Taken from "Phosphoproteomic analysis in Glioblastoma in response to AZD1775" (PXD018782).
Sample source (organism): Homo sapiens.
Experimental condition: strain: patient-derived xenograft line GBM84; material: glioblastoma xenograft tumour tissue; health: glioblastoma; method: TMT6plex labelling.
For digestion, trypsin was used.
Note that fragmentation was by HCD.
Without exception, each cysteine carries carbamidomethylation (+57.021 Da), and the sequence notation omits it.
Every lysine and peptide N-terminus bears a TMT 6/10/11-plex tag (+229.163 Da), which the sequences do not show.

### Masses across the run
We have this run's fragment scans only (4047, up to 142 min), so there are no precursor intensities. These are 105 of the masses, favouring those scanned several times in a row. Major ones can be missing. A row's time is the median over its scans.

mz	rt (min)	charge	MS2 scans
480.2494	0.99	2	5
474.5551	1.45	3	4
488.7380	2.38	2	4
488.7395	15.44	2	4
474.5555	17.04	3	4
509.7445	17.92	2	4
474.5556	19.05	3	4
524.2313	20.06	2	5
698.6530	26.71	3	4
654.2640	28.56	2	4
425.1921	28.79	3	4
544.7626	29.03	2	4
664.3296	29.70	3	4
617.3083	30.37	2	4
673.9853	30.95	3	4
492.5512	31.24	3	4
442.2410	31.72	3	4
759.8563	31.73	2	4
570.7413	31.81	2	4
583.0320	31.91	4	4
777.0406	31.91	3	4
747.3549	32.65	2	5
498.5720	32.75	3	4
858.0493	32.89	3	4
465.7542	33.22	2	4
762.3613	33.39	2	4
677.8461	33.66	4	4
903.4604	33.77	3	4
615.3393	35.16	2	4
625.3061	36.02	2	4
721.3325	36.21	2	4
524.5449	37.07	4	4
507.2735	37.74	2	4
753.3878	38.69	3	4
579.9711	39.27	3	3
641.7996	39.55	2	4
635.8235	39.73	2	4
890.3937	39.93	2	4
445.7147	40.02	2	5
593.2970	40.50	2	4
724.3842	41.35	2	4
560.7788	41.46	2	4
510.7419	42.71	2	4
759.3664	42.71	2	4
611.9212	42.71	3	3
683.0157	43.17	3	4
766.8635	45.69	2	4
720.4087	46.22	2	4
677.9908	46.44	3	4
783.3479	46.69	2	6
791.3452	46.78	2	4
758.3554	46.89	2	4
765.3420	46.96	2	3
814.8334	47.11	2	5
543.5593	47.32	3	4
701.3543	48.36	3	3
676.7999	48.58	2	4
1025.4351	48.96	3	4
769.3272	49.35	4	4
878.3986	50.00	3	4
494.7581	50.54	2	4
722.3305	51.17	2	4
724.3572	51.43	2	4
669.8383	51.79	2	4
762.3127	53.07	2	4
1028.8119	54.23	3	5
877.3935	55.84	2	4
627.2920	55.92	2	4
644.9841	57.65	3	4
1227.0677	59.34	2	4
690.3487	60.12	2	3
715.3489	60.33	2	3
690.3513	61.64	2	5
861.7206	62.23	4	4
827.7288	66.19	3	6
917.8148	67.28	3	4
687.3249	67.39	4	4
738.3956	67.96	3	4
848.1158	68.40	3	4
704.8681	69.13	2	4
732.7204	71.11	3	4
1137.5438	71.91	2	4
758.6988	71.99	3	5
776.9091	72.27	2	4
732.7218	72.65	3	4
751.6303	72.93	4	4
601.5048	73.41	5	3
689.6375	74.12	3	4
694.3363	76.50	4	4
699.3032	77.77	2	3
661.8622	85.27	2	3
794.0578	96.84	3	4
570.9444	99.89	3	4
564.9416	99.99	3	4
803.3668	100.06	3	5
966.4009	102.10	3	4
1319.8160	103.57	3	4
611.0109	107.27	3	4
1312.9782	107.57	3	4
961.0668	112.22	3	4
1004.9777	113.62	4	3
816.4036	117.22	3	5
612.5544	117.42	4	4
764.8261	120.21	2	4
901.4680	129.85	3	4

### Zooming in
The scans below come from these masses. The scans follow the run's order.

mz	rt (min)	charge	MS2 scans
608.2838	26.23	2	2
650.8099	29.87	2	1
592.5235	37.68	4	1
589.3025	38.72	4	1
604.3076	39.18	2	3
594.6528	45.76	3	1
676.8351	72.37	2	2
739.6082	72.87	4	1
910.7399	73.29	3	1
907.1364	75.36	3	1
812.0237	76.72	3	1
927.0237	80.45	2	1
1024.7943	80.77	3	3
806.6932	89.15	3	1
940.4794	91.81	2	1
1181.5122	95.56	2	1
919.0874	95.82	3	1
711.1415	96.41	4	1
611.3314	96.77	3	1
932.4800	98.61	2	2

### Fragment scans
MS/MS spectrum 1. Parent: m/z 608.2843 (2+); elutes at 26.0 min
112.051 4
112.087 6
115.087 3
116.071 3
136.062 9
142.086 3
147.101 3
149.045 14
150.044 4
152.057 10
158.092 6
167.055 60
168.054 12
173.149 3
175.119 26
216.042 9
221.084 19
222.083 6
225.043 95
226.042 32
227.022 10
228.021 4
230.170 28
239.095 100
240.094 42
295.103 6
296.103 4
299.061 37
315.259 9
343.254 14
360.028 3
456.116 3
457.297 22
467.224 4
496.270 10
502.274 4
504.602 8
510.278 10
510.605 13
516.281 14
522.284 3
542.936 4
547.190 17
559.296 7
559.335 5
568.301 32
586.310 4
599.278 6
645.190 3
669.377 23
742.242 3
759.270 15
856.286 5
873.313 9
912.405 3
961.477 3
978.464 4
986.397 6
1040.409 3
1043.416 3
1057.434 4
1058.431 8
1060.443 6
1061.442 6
Ion assignments: 175.119 -> y1 +R, 547.190 -> y3 +Y[+79.9663]E, 759.270 -> y5 +PD, 873.313 -> y6 +N, 343.254 -> b1 +L, 457.297 -> b2 +N, 669.377 -> b4 +PD, 912.405 -> b5 +Y[+79.9663], 158.092 -> y1-NH3, 645.190 -> y4-NH3, 742.242 -> y5-NH3, 856.286 -> y6-NH3, 315.259 -> a1, 559.296 -> p-H3PO4++, 599.278 -> p-H2O++, 112.087 -> imm(R-NH3), 216.042 -> imm(Y(ph)), 230.170 -> intact tag
Assignment: LNPDY[+79.9663]ER
Probability: 0.99
Other contenders: n/a

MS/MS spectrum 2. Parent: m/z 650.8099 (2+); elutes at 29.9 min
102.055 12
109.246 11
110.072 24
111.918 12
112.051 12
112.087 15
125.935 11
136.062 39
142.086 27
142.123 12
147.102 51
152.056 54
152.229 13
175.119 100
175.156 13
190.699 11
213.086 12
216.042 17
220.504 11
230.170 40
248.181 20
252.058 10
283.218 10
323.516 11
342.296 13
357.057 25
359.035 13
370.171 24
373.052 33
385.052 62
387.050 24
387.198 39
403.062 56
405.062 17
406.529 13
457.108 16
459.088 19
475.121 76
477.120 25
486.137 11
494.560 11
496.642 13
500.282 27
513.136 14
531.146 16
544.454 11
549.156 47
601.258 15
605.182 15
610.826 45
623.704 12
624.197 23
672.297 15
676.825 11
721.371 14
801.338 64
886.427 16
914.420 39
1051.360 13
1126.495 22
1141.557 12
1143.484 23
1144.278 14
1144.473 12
Ion assignments: 175.119 -> y1 +R, 387.198 -> y3 +PD, 500.282 -> y4 +I, 601.258 -> b2 +Y[+79.9663]Q, 672.297 -> b3 +A, 801.338 -> b4 +E, 914.420 -> b5 +I, 1126.495 -> b7 +PD, 370.171 -> y3-NH3, 886.427 -> a5, 102.055 -> imm(E), 112.087 -> imm(R-NH3), 216.042 -> imm(Y(ph)), 230.170 -> intact tag
Assignment: Y[+79.9663]QAEIPDR
Probability: 0.99
Other contenders: n/a

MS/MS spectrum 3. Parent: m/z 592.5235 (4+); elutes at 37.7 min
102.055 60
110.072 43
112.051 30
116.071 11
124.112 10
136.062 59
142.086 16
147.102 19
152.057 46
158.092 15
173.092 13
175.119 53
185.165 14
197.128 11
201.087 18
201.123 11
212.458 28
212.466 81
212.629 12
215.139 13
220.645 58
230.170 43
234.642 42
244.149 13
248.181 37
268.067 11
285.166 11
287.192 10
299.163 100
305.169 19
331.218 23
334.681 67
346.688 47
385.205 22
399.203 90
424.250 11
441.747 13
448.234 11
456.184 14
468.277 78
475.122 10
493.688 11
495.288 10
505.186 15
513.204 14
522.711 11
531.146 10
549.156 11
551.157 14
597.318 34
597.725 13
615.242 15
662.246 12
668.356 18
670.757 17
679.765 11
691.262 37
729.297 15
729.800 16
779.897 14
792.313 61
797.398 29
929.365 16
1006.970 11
Ion assignments: 175.119 -> y1 +R, 448.234 -> y3 +CI, 691.262 -> y4 +Y[+79.9663], 792.313 -> y5 +T, 929.365 -> y6 +H, 615.242 -> y9++ +GEN, 679.765 -> y10++ +E, 729.297 -> y11++ +V, 331.218 -> b1 +T, 468.277 -> b2 +H, 234.642 -> b2++, 597.318 -> b3 +E, 299.163 -> b3++, 668.356 -> b4 +A, 334.681 -> b4++, 797.398 -> b5 +E, 399.203 -> b5++, 158.092 -> y1-NH3, 456.184 -> y6-H2O++, 513.204 -> y7-H2O++, 670.757 -> y10-H2O++, 173.092 -> int(EA-CO), 201.087 -> int(EA), 102.055 -> imm(E), 110.072 -> imm(H), 230.170 -> intact tag, 729.800 -> y11++ M+1
Assignment: THEAEIVEGENHTY[+79.9663]CIR
Probability: 0.99
Other contenders: n/a

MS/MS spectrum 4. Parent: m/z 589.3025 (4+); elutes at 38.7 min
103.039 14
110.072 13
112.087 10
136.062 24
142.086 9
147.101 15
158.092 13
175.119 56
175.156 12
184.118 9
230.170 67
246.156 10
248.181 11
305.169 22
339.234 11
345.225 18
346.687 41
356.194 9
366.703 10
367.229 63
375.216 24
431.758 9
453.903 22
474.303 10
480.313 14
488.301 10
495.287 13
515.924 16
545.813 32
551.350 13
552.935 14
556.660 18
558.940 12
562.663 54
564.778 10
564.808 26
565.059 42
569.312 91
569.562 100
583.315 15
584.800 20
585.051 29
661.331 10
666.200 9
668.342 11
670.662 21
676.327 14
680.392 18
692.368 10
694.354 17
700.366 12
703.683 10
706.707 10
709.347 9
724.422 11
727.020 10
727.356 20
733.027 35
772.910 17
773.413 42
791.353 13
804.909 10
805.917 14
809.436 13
Ion assignments: 175.119 -> y1 +R, 246.156 -> y2 +A, 345.225 -> y3 +V, 453.903 -> y8+++, 515.924 -> y10+++ +AD, 558.940 -> y11+++ +E, 367.229 -> b1 +H, 184.118 -> b1++, 480.313 -> b2 +I, 551.350 -> b3 +A, 680.392 -> b4 +E, 809.436 -> b5 +E, 670.662 -> b12+++, 703.683 -> b13+++ +V, 158.092 -> y1-NH3, 339.234 -> a1, 564.808 -> p-H3PO4++++, 584.800 -> p-H2O++++, 585.051 -> p-NH3++++, 110.072 -> imm(H), 112.087 -> imm(R-NH3), 230.170 -> intact tag, 565.059 -> p-H3PO4++++ M+1
Assignment: HIAEEADRKY[+79.9663]EEVAR
Probability: 0.99
Other contenders: n/a

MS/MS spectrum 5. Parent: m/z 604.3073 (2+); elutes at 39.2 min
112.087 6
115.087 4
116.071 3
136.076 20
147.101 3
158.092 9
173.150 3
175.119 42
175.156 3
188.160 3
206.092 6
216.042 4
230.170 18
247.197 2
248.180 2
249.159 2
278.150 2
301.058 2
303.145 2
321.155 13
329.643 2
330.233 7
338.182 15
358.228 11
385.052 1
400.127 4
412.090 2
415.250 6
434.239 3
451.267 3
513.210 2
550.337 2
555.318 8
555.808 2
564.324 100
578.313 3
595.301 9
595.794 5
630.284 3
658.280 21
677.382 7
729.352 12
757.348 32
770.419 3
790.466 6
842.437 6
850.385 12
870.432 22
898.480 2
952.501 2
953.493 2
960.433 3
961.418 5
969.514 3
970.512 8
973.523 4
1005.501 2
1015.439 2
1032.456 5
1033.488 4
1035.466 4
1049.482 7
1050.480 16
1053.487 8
Ion assignments: 175.119 -> y1 +R, 338.182 -> y2 +Y, 451.267 -> y3 +I, 550.337 -> y4 +V, 850.385 -> y6 +GY[+79.9663], 358.228 -> b1 +Q, 415.250 -> b2 +G, 658.280 -> b3 +Y[+79.9663], 757.348 -> b4 +V, 870.432 -> b5 +I, 1033.488 -> b6 +Y, 158.092 -> y1-NH3, 321.155 -> y2-NH3, 434.239 -> y3-NH3, 330.233 -> a1, 630.284 -> a3, 729.352 -> a4, 842.437 -> a5, 1005.501 -> a6, 555.318 -> p-H3PO4++, 595.301 -> p-H2O++, 595.794 -> p-NH3++, 301.058 -> int(GY[+79.9663]), 400.127 -> int(GY[+79.9663]V), 513.210 -> int(GY[+79.9663]VI), 112.087 -> imm(R-NH3), 136.076 -> imm(Y), 216.042 -> imm(Y(ph)), 230.170 -> intact tag
Assignment: QGY[+79.9663]VIYR
Probability: 0.99
Other contenders: n/a

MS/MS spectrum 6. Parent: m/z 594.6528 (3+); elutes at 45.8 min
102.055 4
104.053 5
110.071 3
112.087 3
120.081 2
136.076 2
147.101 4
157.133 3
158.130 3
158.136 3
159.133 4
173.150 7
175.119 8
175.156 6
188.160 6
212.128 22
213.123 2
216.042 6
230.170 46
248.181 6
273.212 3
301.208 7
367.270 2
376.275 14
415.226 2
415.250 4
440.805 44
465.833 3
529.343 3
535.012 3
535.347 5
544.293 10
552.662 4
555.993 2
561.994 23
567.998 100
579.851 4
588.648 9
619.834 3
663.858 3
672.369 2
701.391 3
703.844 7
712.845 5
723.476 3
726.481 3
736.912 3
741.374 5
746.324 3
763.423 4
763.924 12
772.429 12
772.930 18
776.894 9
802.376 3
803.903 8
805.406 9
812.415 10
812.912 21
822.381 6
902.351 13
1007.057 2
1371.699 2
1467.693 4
Ion assignments: 376.275 -> y1 +K, 367.270 -> y2++ +K, 440.805 -> y3++ +F, 619.834 -> y5++ +Y[+79.9663]D, 741.374 -> y7++ +NE, 301.208 -> b1 +A, 415.250 -> b2 +N, 544.293 -> b3 +E, 902.351 -> b5 +Y[+79.9663]D, 703.844 -> b7++ +FK, 273.212 -> a1, 561.994 -> p-H3PO4+++, 588.648 -> p-H2O+++, 102.055 -> imm(E), 120.081 -> imm(F), 136.076 -> imm(Y), 216.042 -> imm(Y(ph)), 230.170 -> intact tag
Assignment: ANEY[+79.9663]DFKK
Probability: 0.99
Other contenders: n/a

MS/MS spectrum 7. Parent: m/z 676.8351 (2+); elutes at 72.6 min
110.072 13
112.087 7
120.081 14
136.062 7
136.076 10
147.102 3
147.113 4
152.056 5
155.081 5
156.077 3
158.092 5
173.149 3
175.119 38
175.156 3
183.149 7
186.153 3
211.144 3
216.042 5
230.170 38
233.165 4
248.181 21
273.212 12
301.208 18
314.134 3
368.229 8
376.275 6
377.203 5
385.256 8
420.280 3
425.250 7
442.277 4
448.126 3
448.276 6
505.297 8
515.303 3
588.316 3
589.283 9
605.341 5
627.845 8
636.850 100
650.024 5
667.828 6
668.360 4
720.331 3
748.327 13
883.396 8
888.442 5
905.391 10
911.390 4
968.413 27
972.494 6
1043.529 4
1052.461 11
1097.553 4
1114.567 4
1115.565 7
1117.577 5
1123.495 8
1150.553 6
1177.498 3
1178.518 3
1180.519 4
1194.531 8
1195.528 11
Ion assignments: 175.119 -> y1 +R, 385.256 -> y3 +PL, 442.277 -> y4 +G, 605.341 -> y5 +Y, 905.391 -> y7 +GY[+79.9663], 1052.461 -> y8 +F, 301.208 -> b1 +A, 448.276 -> b2 +F, 505.297 -> b3 +G, 748.327 -> b4 +Y[+79.9663], 911.390 -> b5 +Y, 968.413 -> b6 +G, 158.092 -> y1-NH3, 368.229 -> y3-NH3, 425.250 -> y4-NH3, 588.316 -> y5-NH3, 273.212 -> a1, 420.280 -> a2, 720.331 -> a4, 883.396 -> a5, 627.845 -> p-H3PO4++, 667.828 -> p-H2O++, 448.126 -> int(FGY[+79.9663]), 112.087 -> imm(R-NH3), 120.081 -> imm(F), 136.076 -> imm(Y), 216.042 -> imm(Y(ph)), 230.170 -> intact tag
Assignment: AFGY[+79.9663]YGPLR
Probability: 0.99
Other contenders: n/a

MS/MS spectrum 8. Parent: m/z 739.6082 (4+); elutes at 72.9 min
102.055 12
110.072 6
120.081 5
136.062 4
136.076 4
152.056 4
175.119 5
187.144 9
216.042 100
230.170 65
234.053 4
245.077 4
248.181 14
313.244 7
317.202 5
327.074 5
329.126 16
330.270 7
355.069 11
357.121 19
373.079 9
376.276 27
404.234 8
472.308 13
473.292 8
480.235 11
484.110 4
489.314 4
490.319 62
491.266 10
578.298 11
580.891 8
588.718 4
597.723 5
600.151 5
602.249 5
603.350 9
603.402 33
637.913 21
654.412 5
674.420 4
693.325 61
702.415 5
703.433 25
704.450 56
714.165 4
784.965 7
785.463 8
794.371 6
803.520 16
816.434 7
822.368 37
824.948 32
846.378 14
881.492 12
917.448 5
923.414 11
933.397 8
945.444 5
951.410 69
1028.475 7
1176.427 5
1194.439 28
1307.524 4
Ion assignments: 376.276 -> y1 +K, 490.319 -> y2 +N, 603.402 -> y3 +I, 704.450 -> y4 +T, 803.520 -> y5 +V, 580.891 -> y6++ +K, 637.913 -> y7++ +N, 703.433 -> y8++ +M, 824.948 -> y9++ +Y[+79.9663], 881.492 -> y10++ +I, 317.202 -> b1 +S, 404.234 -> b2 +S, 491.266 -> b3 +S, 578.298 -> b4 +S, 693.325 -> b5 +D, 822.368 -> b6 +E, 951.410 -> b7 +E, 1194.439 -> b8 +Y[+79.9663], 1307.524 -> b9 +I, 472.308 -> y2-H2O, 473.292 -> y2-NH3, 816.434 -> y9-NH3++, 933.397 -> b7-H2O, 1176.427 -> b8-H2O, 794.371 -> a6, 923.414 -> a7, 245.077 -> int(DE), 329.126 -> int(Y[+79.9663]I-CO), 355.069 -> int(EY[+79.9663]-H2O), 357.121 -> int(Y[+79.9663]I), 373.079 -> int(EY[+79.9663]), 600.151 -> int(Y[+79.9663]IY[+79.9663]), 603.350 -> int(MNK), 702.415 -> int(MNKV), 846.378 -> int(Y[+79.9663]MNK), 102.055 -> imm(E), 136.076 -> imm(Y), 216.042 -> imm(Y(ph)), 230.170 -> intact tag
Assignment: SSSSDEEY[+79.9663]IY[+79.9663]MNKVTINK
Probability: 0.99
Other contenders: n/a

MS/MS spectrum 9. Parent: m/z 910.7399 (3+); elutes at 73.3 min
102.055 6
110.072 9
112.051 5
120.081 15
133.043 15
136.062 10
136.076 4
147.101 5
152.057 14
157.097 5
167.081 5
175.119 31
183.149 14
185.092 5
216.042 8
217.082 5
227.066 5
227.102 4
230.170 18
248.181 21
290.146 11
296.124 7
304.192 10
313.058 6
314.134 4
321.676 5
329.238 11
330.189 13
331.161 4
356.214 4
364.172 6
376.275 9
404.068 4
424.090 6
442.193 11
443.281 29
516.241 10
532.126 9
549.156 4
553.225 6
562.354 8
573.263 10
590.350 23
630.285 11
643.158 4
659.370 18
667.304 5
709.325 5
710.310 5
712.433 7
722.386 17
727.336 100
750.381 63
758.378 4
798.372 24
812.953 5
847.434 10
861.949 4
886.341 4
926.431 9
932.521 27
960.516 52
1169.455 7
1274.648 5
Ion assignments: 175.119 -> y1 +R, 290.146 -> y2 +D, 516.241 -> y4 +PE, 573.263 -> y5 +G, 630.285 -> y6 +G, 727.336 -> y7 +P, 364.172 -> y7++, 798.372 -> y8 +A, 926.431 -> y9 +Q, 1169.455 -> y10 +Y[+79.9663], 329.238 -> b1 +V, 443.281 -> b2 +N, 590.350 -> b3 +F, 750.381 -> b4 +C, 847.434 -> b5 +P, 960.516 -> b6 +L, 709.325 -> y7-H2O, 710.310 -> y7-NH3, 562.354 -> a3, 722.386 -> a4, 932.521 -> a6, 157.097 -> int(PS-CO), 167.081 -> int(PS-H2O), 185.092 -> int(PS), 217.082 -> int(SE), 227.102 -> int(PE), 296.124 -> int(PSE-H2O), 314.134 -> int(PSE), 404.068 -> int(CY[+79.9663]), 442.193 -> int(PSEQ), 532.126 -> int(QCY[+79.9663]), 553.225 -> int(PGGPED), 102.055 -> imm(E), 120.081 -> imm(F), 133.043 -> imm(C(cam)), 136.076 -> imm(Y), 216.042 -> imm(Y(ph)), 230.170 -> intact tag
Assignment: VNFCPLPSEQCY[+79.9663]QAPGGPEDR
Probability: 0.95
Other contenders: n/a

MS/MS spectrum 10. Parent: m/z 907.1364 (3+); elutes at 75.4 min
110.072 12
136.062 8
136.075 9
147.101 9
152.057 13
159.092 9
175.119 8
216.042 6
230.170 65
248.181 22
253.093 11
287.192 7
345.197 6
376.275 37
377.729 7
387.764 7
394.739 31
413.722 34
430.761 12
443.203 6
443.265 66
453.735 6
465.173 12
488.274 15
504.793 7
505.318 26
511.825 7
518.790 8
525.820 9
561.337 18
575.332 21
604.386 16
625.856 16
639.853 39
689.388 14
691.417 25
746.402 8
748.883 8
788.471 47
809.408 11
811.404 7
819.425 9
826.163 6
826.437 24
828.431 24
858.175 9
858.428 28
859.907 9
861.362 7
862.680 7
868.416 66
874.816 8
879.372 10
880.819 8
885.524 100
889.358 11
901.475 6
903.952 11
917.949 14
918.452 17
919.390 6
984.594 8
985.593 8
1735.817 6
Ion assignments: 376.275 -> y1 +K, 505.318 -> y2 +E, 604.386 -> y3 +V, 691.417 -> y4 +S, 788.471 -> y5 +P, 394.739 -> y5++, 885.524 -> y6 +P, 443.265 -> y6++, 984.594 -> y7 +V, 287.192 -> b1 +G, 826.437 -> b6, 413.722 -> b6++, 518.790 -> b8++ +PL, 575.332 -> b9++ +L, 639.853 -> b10++ +E, 689.388 -> b11++ +V, 1735.817 -> b13 +Y[+79.9663]D, 868.416 -> b13++, 917.949 -> b14++ +V, 809.408 -> b6-NH3, 453.735 -> b7-NH3++, 859.907 -> b13-NH3++, 443.203 -> int(NGRD), 136.075 -> imm(Y), 216.042 -> imm(Y(ph)), 230.170 -> intact tag, 918.452 -> b14++ M+1, 985.593 -> y7 M+1
Assignment: GPNGRDPLLEVY[+79.9663]DVPPSVEK
Probability: 0.90
Other contenders: n/a

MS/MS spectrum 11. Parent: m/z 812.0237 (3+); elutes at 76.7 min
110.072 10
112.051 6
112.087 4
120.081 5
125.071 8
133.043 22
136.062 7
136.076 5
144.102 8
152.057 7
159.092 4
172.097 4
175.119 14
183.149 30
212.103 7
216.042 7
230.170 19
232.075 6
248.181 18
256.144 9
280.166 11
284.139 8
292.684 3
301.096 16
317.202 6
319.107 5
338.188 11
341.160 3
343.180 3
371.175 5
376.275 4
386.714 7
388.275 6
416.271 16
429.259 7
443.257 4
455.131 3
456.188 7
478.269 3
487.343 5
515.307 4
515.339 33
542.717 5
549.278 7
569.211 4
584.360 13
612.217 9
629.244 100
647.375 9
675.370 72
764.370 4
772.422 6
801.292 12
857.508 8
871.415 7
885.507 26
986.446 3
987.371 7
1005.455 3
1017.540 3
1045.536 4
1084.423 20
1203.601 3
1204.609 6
Ion assignments: 175.119 -> y1 +R, 629.244 -> y4 +PNY[+79.9663], 801.292 -> y6 +GD, 987.371 -> y7 +W, 1084.423 -> y8 +P, 542.717 -> y8++, 317.202 -> b1 +S, 416.271 -> b2 +V, 515.339 -> b3 +V, 675.370 -> b4 +C, 772.422 -> b5 +P, 885.507 -> b6 +I, 1045.536 -> b7 +C, 1203.601 -> b9 +AS, 612.217 -> y4-NH3, 388.275 -> a2, 487.343 -> a3, 647.375 -> a4, 857.508 -> a6, 1017.540 -> a7, 212.103 -> int(PN), 232.075 -> int(CA), 256.144 -> int(PW-CO), 284.139 -> int(PW), 301.096 -> int(CAS-H2O), 319.107 -> int(CAS), 341.160 -> int(PWG), 371.175 -> int(CPI), 455.131 -> int(PNY[+79.9663]), 456.188 -> int(PWGD), 112.087 -> imm(R-NH3), 133.043 -> imm(C(cam)), 136.076 -> imm(Y), 159.092 -> imm(W), 216.042 -> imm(Y(ph)), 230.170 -> intact tag
Assignment: SVVCPICASM[+15.9949]PWGDPNY[+79.9663]R
Probability: 0.99
Other contenders: n/a

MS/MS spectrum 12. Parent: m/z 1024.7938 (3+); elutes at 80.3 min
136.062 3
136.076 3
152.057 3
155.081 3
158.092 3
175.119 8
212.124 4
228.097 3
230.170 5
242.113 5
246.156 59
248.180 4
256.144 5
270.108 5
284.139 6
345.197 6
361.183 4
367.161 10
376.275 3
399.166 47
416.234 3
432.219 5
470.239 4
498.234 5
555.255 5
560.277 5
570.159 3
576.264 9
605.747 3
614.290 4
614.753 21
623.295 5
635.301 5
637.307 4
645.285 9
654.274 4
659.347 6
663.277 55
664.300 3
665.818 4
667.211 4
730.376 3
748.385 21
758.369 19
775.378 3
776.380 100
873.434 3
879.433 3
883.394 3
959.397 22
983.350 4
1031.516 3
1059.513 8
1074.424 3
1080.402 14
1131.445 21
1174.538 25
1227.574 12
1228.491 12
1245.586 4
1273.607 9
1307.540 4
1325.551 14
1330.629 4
Ion assignments: 175.119 -> y1 +R, 246.156 -> y2 +A, 361.183 -> y3 +D, 432.219 -> y4 +A, 560.277 -> y5 +Q, 659.347 -> y6 +V, 959.397 -> y8 +GY[+79.9663], 1074.424 -> y9 +D, 1131.445 -> y10 +G, 1228.491 -> y11 +P, 614.753 -> y11++, 1325.551 -> y12 +P, 663.277 -> y12++, 345.197 -> b1 +D, 416.234 -> b2 +A, 576.264 -> b3 +C, 776.380 -> b5 +SL, 873.434 -> b6 +P, 1059.513 -> b7 +W, 1174.538 -> b8 +D, 1273.607 -> b9 +V, 1330.629 -> b10 +G, 158.092 -> y1-NH3, 605.747 -> y11-H2O++, 1307.540 -> y12-H2O, 654.274 -> y12-H2O++, 645.285 -> b4-H2O, 758.369 -> b5-H2O, 748.385 -> a5, 1031.516 -> a7, 155.081 -> int(PG), 256.144 -> int(PW-CO), 270.108 -> int(PGD), 284.139 -> int(PW), 367.161 -> int(PPGD), 399.166 -> int(PWD), 498.234 -> int(PWDV), 555.255 -> int(PWDVG), 570.159 -> int(PGDGY[+79.9663]), 667.211 -> int(PPGDGY[+79.9663]), 136.076 -> imm(Y), 230.170 -> intact tag
Assignment: DACSLPWDVGSTGTAPPGDGY[+79.9663]VQADAR
Probability: 0.99
Other contenders: n/a

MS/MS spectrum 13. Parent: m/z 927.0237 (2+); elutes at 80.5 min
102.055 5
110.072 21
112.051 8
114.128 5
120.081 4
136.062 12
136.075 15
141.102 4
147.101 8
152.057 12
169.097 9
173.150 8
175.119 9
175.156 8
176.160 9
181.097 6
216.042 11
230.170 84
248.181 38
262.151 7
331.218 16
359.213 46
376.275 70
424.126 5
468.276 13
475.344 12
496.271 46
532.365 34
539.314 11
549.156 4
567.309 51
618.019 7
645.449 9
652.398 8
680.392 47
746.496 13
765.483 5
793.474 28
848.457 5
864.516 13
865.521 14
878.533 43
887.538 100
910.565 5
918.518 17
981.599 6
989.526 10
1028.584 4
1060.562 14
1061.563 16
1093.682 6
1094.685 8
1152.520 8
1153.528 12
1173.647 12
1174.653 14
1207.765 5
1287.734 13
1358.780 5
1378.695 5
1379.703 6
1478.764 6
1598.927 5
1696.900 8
Ion assignments: 376.275 -> y1 +K, 475.344 -> y2 +V, 532.365 -> y3 +G, 645.449 -> y4 +L, 746.496 -> y5 +T, 989.526 -> y6 +Y[+79.9663], 1060.562 -> y7 +A, 1173.647 -> y8 +L, 359.213 -> b1 +E, 496.271 -> b2 +H, 567.309 -> b3 +A, 680.392 -> b4 +L, 793.474 -> b5 +L, 864.516 -> b6 +A, 1378.695 -> b10, 331.218 -> a1, 468.276 -> a2, 539.314 -> a3, 652.398 -> a4, 765.483 -> a5, 102.055 -> imm(E), 110.072 -> imm(H), 136.075 -> imm(Y), 216.042 -> imm(Y(ph)), 230.170 -> intact tag, 865.521 -> b6 M+1, 1061.563 -> y7 M+1, 1174.653 -> y8 M+1, 1379.703 -> b10 M+1
Assignment: EHALLAY[+79.9663]TLGVK
Probability: 0.99
Other contenders: n/a

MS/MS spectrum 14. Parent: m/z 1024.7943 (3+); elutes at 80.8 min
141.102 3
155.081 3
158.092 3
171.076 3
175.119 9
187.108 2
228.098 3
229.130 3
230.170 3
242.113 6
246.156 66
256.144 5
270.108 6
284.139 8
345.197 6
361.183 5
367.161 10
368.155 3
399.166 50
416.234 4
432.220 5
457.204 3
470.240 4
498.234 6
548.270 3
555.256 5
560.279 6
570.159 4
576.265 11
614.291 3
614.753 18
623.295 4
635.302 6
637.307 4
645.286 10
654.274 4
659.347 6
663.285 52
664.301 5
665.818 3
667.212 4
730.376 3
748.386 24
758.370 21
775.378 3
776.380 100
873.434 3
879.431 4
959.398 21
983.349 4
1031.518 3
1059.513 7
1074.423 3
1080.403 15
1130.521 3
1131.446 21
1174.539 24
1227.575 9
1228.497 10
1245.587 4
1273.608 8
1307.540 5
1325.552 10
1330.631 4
The same precursor as scan 12 and at about the same time. Shared peaks include that scan's y5, y6, y8, y9, y10, y11, y11++ and y12.
Ion assignments: 175.119 -> y1 +R, 246.156 -> y2 +A, 361.183 -> y3 +D, 432.220 -> y4 +A, 560.279 -> y5 +Q, 659.347 -> y6 +V, 959.398 -> y8 +GY[+79.9663], 1074.423 -> y9 +D, 1131.446 -> y10 +G, 1228.497 -> y11 +P, 614.753 -> y11++, 1325.552 -> y12 +P, 345.197 -> b1 +D, 416.234 -> b2 +A, 576.265 -> b3 +C, 776.380 -> b5 +SL, 873.434 -> b6 +P, 1059.513 -> b7 +W, 1174.539 -> b8 +D, 1273.608 -> b9 +V, 1330.631 -> b10 +G, 158.092 -> y1-NH3, 229.130 -> y2-NH3, 1307.540 -> y12-H2O, 654.274 -> y12-H2O++, 645.286 -> b4-H2O, 758.370 -> b5-H2O, 548.270 -> a3, 748.386 -> a5, 1031.518 -> a7, 155.081 -> int(PG), 256.144 -> int(PW-CO), 270.108 -> int(PGD), 284.139 -> int(PW), 367.161 -> int(PPGD), 399.166 -> int(PWD), 498.234 -> int(PWDV), 555.256 -> int(PWDVG), 570.159 -> int(PGDGY[+79.9663]), 667.212 -> int(PPGDGY[+79.9663]), 230.170 -> intact tag
Assignment: DACSLPWDVGSTGTAPPGDGY[+79.9663]VQADAR
Probability: 0.99
Other contenders: n/a

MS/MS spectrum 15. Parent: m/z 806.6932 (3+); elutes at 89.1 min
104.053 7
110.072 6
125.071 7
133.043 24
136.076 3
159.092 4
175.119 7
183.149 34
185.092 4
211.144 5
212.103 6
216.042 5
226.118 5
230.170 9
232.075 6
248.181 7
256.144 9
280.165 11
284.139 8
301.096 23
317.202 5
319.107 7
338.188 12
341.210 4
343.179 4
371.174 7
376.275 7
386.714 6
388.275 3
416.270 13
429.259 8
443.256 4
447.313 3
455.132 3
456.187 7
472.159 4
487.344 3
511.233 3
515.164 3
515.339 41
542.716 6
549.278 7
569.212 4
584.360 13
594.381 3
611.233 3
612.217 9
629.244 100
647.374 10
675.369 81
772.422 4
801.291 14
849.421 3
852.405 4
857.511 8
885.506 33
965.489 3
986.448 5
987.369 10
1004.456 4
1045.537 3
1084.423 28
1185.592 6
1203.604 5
Against scan 11, this peptide measures about 15.99 Da lighter. Recurring here: that scan's b7, b9, y1, y4, y6, y7, y8 and y8++.
Ion assignments: 175.119 -> y1 +R, 629.244 -> y4 +PNY[+79.9663], 801.291 -> y6 +GD, 987.369 -> y7 +W, 1084.423 -> y8 +P, 542.716 -> y8++, 317.202 -> b1 +S, 416.270 -> b2 +V, 515.339 -> b3 +V, 675.369 -> b4 +C, 772.422 -> b5 +P, 885.506 -> b6 +I, 1045.537 -> b7 +C, 1203.604 -> b9 +AS, 515.164 -> y3-NH3, 611.233 -> y4-H2O, 612.217 -> y4-NH3, 1185.592 -> b9-H2O, 388.275 -> a2, 487.344 -> a3, 647.374 -> a4, 857.511 -> a6, 183.149 -> int(PI-CO), 211.144 -> int(PI), 212.103 -> int(PN), 232.075 -> int(CA), 256.144 -> int(PW-CO), 284.139 -> int(PW), 301.096 -> int(CAS-H2O), 319.107 -> int(CAS), 371.174 -> int(CPI), 455.132 -> int(PNY[+79.9663]), 456.187 -> int(PWGD), 104.053 -> imm(M), 133.043 -> imm(C(cam)), 136.076 -> imm(Y), 159.092 -> imm(W), 216.042 -> imm(Y(ph)), 230.170 -> intact tag
Assignment: SVVCPICASMPWGDPNY[+79.9663]R
Probability: 0.99
Other contenders: n/a

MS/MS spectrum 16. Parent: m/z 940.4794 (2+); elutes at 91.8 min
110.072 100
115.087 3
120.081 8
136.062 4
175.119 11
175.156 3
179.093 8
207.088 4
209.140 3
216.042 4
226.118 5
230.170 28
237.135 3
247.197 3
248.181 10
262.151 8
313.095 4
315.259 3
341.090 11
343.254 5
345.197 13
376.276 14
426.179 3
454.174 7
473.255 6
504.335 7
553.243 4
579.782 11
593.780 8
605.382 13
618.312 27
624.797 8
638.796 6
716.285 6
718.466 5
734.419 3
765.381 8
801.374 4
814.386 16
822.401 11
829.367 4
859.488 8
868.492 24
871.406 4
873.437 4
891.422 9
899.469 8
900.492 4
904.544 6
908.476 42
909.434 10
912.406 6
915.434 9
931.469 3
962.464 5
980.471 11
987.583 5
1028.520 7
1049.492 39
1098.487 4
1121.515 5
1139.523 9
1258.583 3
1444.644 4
Ion assignments: 376.276 -> y1 +K, 504.335 -> y2 +Q, 605.382 -> y3 +T, 718.466 -> y4 +L, 904.544 -> y5 +W, 345.197 -> b1 +D, 473.255 -> b2 +Q, 716.285 -> b3 +Y[+79.9663], 829.367 -> b4 +L, 987.583 -> y6-CH4SO, 912.406 -> b5-CH4SO, 1098.487 -> b6-CH4SO, 801.374 -> a4, 908.476 -> p-CH4SO++, 931.469 -> p-H2O++, 216.042 -> imm(Y(ph)), 230.170 -> intact tag
Assignment: DQY[+79.9663]LM[+15.9949]WLTQK
Probability: 0.90
Other contenders: n/a

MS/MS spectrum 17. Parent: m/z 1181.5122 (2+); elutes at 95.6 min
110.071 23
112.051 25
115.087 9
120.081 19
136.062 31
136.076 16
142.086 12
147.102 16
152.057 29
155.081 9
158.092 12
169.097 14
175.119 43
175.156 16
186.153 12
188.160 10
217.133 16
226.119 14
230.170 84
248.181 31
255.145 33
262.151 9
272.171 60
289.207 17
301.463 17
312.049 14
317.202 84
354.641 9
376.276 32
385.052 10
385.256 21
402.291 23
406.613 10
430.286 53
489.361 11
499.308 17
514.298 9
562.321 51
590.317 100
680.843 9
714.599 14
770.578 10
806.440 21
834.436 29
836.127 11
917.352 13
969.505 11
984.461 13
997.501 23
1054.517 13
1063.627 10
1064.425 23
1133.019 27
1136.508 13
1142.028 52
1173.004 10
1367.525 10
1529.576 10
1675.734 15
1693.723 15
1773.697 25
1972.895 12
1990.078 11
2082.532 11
Ion assignments: 175.119 -> y1 +R, 272.171 -> y2 +P, 385.256 -> y3 +I, 514.298 -> y4 +E, 917.352 -> y6 +Y[+79.9663]C, 1064.425 -> y7 +F, 317.202 -> b1 +S, 430.286 -> b2 +L, 590.317 -> b3 +C, 834.436 -> b5 +PF, 997.501 -> b6 +Y, 1054.517 -> b7 +G, 158.092 -> y1-NH3, 255.145 -> y2-NH3, 289.207 -> a1, 402.291 -> a2, 562.321 -> a3, 806.440 -> a5, 969.505 -> a6, 1173.004 -> p-NH3++, 120.081 -> imm(F), 136.076 -> imm(Y), 230.170 -> intact tag
Assignment: SLCPFYGEDFY[+79.9663]CEIPR
Probability: 0.99
Other contenders: n/a

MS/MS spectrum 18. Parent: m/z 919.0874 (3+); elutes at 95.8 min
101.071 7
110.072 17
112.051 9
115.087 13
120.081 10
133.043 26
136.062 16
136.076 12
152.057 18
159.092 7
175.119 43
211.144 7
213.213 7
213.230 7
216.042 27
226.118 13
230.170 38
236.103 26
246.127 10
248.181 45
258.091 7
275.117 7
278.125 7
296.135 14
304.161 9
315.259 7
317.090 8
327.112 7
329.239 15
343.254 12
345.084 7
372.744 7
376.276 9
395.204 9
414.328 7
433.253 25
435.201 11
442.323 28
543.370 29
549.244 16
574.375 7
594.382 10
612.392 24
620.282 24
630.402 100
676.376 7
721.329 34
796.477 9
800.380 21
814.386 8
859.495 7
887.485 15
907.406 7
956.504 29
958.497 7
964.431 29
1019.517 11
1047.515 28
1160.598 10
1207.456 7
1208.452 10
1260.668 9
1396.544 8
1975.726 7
Ion assignments: 175.119 -> y1 +R, 304.161 -> y2 +E, 435.201 -> y3 +M, 549.244 -> y4 +N, 620.282 -> y5 +A, 721.329 -> y6 +T, 907.406 -> y7 +W, 964.431 -> y8 +G, 1207.456 -> y9 +Y[+79.9663], 343.254 -> b1 +L, 442.323 -> b2 +V, 543.370 -> b3 +T, 630.402 -> b4 +S, 887.485 -> b6 +PC, 1047.515 -> b7 +C, 1160.598 -> b8 +I, 612.392 -> b4-H2O, 315.259 -> a1, 414.328 -> a2, 859.495 -> a6, 1019.517 -> a7, 258.091 -> int(PC), 317.090 -> int(TY[+79.9663]-CO), 345.084 -> int(TY[+79.9663]), 133.043 -> imm(C(cam)), 136.076 -> imm(Y), 159.092 -> imm(W), 216.042 -> imm(Y(ph)), 230.170 -> intact tag
Assignment: LVTSPCCIVTSTY[+79.9663]GWTANMER
Probability: 0.90
Other contenders: n/a

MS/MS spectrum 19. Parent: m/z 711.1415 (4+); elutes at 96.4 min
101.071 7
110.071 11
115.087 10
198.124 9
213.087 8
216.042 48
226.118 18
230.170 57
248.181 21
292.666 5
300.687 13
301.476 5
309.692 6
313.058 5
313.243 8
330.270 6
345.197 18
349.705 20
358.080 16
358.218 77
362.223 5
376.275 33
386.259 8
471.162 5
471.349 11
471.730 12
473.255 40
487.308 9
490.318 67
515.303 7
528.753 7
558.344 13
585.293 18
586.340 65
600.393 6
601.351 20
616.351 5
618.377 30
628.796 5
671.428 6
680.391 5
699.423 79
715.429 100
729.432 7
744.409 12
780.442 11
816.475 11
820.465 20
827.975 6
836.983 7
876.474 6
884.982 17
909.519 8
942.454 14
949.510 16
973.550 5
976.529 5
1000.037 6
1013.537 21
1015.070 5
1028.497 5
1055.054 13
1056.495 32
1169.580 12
Ion assignments: 376.275 -> y1 +K, 490.318 -> y2 +N, 618.377 -> y3 +Q, 309.692 -> y3++, 715.429 -> y4 +P, 358.218 -> y4++, 816.475 -> y5 +T, 780.442 -> y9++, 836.983 -> y10++ +L, 345.197 -> b1 +D, 473.255 -> b2 +Q, 586.340 -> b3 +L, 699.423 -> b4 +I, 942.454 -> b5 +Y[+79.9663], 1056.495 -> b6 +N, 1169.580 -> b7 +L, 820.465 -> b9++ +LK, 884.982 -> b10++ +E, 949.510 -> b11++ +E, 1013.537 -> b12++ +Q, 601.351 -> y3-NH3, 349.705 -> y4-NH3++, 827.975 -> y10-H2O++, 876.474 -> b10-NH3++, 1055.054 -> b13-H2O++, 558.344 -> a3, 671.428 -> a4, 1028.497 -> a6, 198.124 -> int(PQ-CO), 226.118 -> int(PQ), 358.080 -> int(Y[+79.9663]N), 471.162 -> int(IY[+79.9663]N), 471.349 -> int(LK), 487.308 -> int(KE), 600.393 -> int(LKE), 616.351 -> int(KEE), 729.432 -> int(LKEE), 744.409 -> int(KEEQ), 101.071 -> imm(Q), 216.042 -> imm(Y(ph)), 230.170 -> intact tag
Assignment: DQLIY[+79.9663]NLLKEEQTPQNK
Probability: 0.99
Other contenders: n/a

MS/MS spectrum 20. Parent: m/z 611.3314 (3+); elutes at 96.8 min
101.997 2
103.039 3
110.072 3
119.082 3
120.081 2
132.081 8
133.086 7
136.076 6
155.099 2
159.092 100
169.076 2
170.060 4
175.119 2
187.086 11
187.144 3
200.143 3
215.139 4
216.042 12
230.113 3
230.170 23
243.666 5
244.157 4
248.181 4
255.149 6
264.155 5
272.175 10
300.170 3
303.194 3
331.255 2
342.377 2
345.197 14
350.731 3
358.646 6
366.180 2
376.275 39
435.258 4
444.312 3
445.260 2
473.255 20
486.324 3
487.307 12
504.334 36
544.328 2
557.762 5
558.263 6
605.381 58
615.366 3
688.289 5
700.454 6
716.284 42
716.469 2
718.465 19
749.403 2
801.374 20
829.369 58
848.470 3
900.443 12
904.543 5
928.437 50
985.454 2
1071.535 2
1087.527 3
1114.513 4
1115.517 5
Ion assignments: 376.275 -> y1 +K, 504.334 -> y2 +Q, 605.381 -> y3 +T, 303.194 -> y3++, 718.465 -> y4 +L, 904.543 -> y5 +W, 345.197 -> b1 +D, 473.255 -> b2 +Q, 716.284 -> b3 +Y[+79.9663], 829.369 -> b4 +L, 928.437 -> b5 +V, 1114.513 -> b6 +W, 486.324 -> y2-H2O, 487.307 -> y2-NH3, 244.157 -> y2-NH3++, 700.454 -> y4-H2O, 350.731 -> y4-H2O++, 445.260 -> a2, 688.289 -> a3, 801.374 -> a4, 900.443 -> a5, 187.144 -> int(LT-CO), 215.139 -> int(LT), 230.113 -> int(TQ), 272.175 -> int(WL-CO), 300.170 -> int(WL), 136.076 -> imm(Y), 159.092 -> imm(W), 216.042 -> imm(Y(ph)), 230.170 -> intact tag, 1115.517 -> b6 M+1
Assignment: DQY[+79.9663]LVWLTQK
Probability: 0.99
Other contenders: n/a

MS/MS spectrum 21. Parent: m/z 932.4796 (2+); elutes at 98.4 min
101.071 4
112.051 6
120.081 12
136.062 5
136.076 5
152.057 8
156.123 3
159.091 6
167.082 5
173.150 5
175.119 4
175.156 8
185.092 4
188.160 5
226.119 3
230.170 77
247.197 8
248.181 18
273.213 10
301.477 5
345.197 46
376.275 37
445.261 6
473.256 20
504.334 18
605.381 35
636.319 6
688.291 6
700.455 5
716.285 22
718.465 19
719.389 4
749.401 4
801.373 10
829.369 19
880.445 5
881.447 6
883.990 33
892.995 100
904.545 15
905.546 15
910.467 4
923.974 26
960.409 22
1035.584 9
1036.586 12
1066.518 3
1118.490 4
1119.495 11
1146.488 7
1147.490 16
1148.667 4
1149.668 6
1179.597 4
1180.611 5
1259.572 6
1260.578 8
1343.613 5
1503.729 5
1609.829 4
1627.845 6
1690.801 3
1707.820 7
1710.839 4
Compared with scan 16, this peptide measures about 16.00 Da lighter. The peaks in common include that scan's b2, b3, b4, y1, y2, y3, y4 and y5.
Ion assignments: 376.275 -> y1 +K, 504.334 -> y2 +Q, 605.381 -> y3 +T, 718.465 -> y4 +L, 904.545 -> y5 +W, 1035.584 -> y6 +M, 1148.667 -> y7 +L, 345.197 -> b1 +D, 473.256 -> b2 +Q, 716.285 -> b3 +Y[+79.9663], 829.369 -> b4 +L, 960.409 -> b5 +M, 1146.488 -> b6 +W, 1259.572 -> b7 +L, 700.455 -> y4-H2O, 445.261 -> a2, 688.291 -> a3, 801.373 -> a4, 1118.490 -> a6, 101.071 -> imm(Q), 136.076 -> imm(Y), 159.091 -> imm(W), 230.170 -> intact tag, 905.546 -> y5 M+1, 1260.578 -> b7 M+1
Assignment: DQY[+79.9663]LMWLTQK
Probability: 0.99
Other contenders: n/a

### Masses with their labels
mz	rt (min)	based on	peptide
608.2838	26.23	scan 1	LNPDY[+79.9663]ER
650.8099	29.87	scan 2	Y[+79.9663]QAEIPDR
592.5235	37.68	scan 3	THEAEIVEGENHTY[+79.9663]CIR
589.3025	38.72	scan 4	HIAEEADRKY[+79.9663]EEVAR
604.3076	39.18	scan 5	QGY[+79.9663]VIYR
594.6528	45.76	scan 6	ANEY[+79.9663]DFKK
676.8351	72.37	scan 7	AFGY[+79.9663]YGPLR
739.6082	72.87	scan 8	SSSSDEEY[+79.9663]IY[+79.9663]MNKVTINK
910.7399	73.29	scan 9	VNFCPLPSEQCY[+79.9663]QAPGGPEDR
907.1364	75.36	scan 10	GPNGRDPLLEVY[+79.9663]DVPPSVEK
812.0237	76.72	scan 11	SVVCPICASM[+15.9949]PWGDPNY[+79.9663]R
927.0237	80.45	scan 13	EHALLAY[+79.9663]TLGVK
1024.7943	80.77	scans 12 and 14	DACSLPWDVGSTGTAPPGDGY[+79.9663]VQADAR
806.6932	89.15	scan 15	SVVCPICASMPWGDPNY[+79.9663]R
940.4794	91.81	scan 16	DQY[+79.9663]LM[+15.9949]WLTQK
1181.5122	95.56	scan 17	SLCPFYGEDFY[+79.9663]CEIPR
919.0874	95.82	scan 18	LVTSPCCIVTSTY[+79.9663]GWTANMER
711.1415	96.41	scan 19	DQLIY[+79.9663]NLLKEEQTPQNK
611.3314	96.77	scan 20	DQY[+79.9663]LVWLTQK
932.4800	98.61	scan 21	DQY[+79.9663]LMWLTQK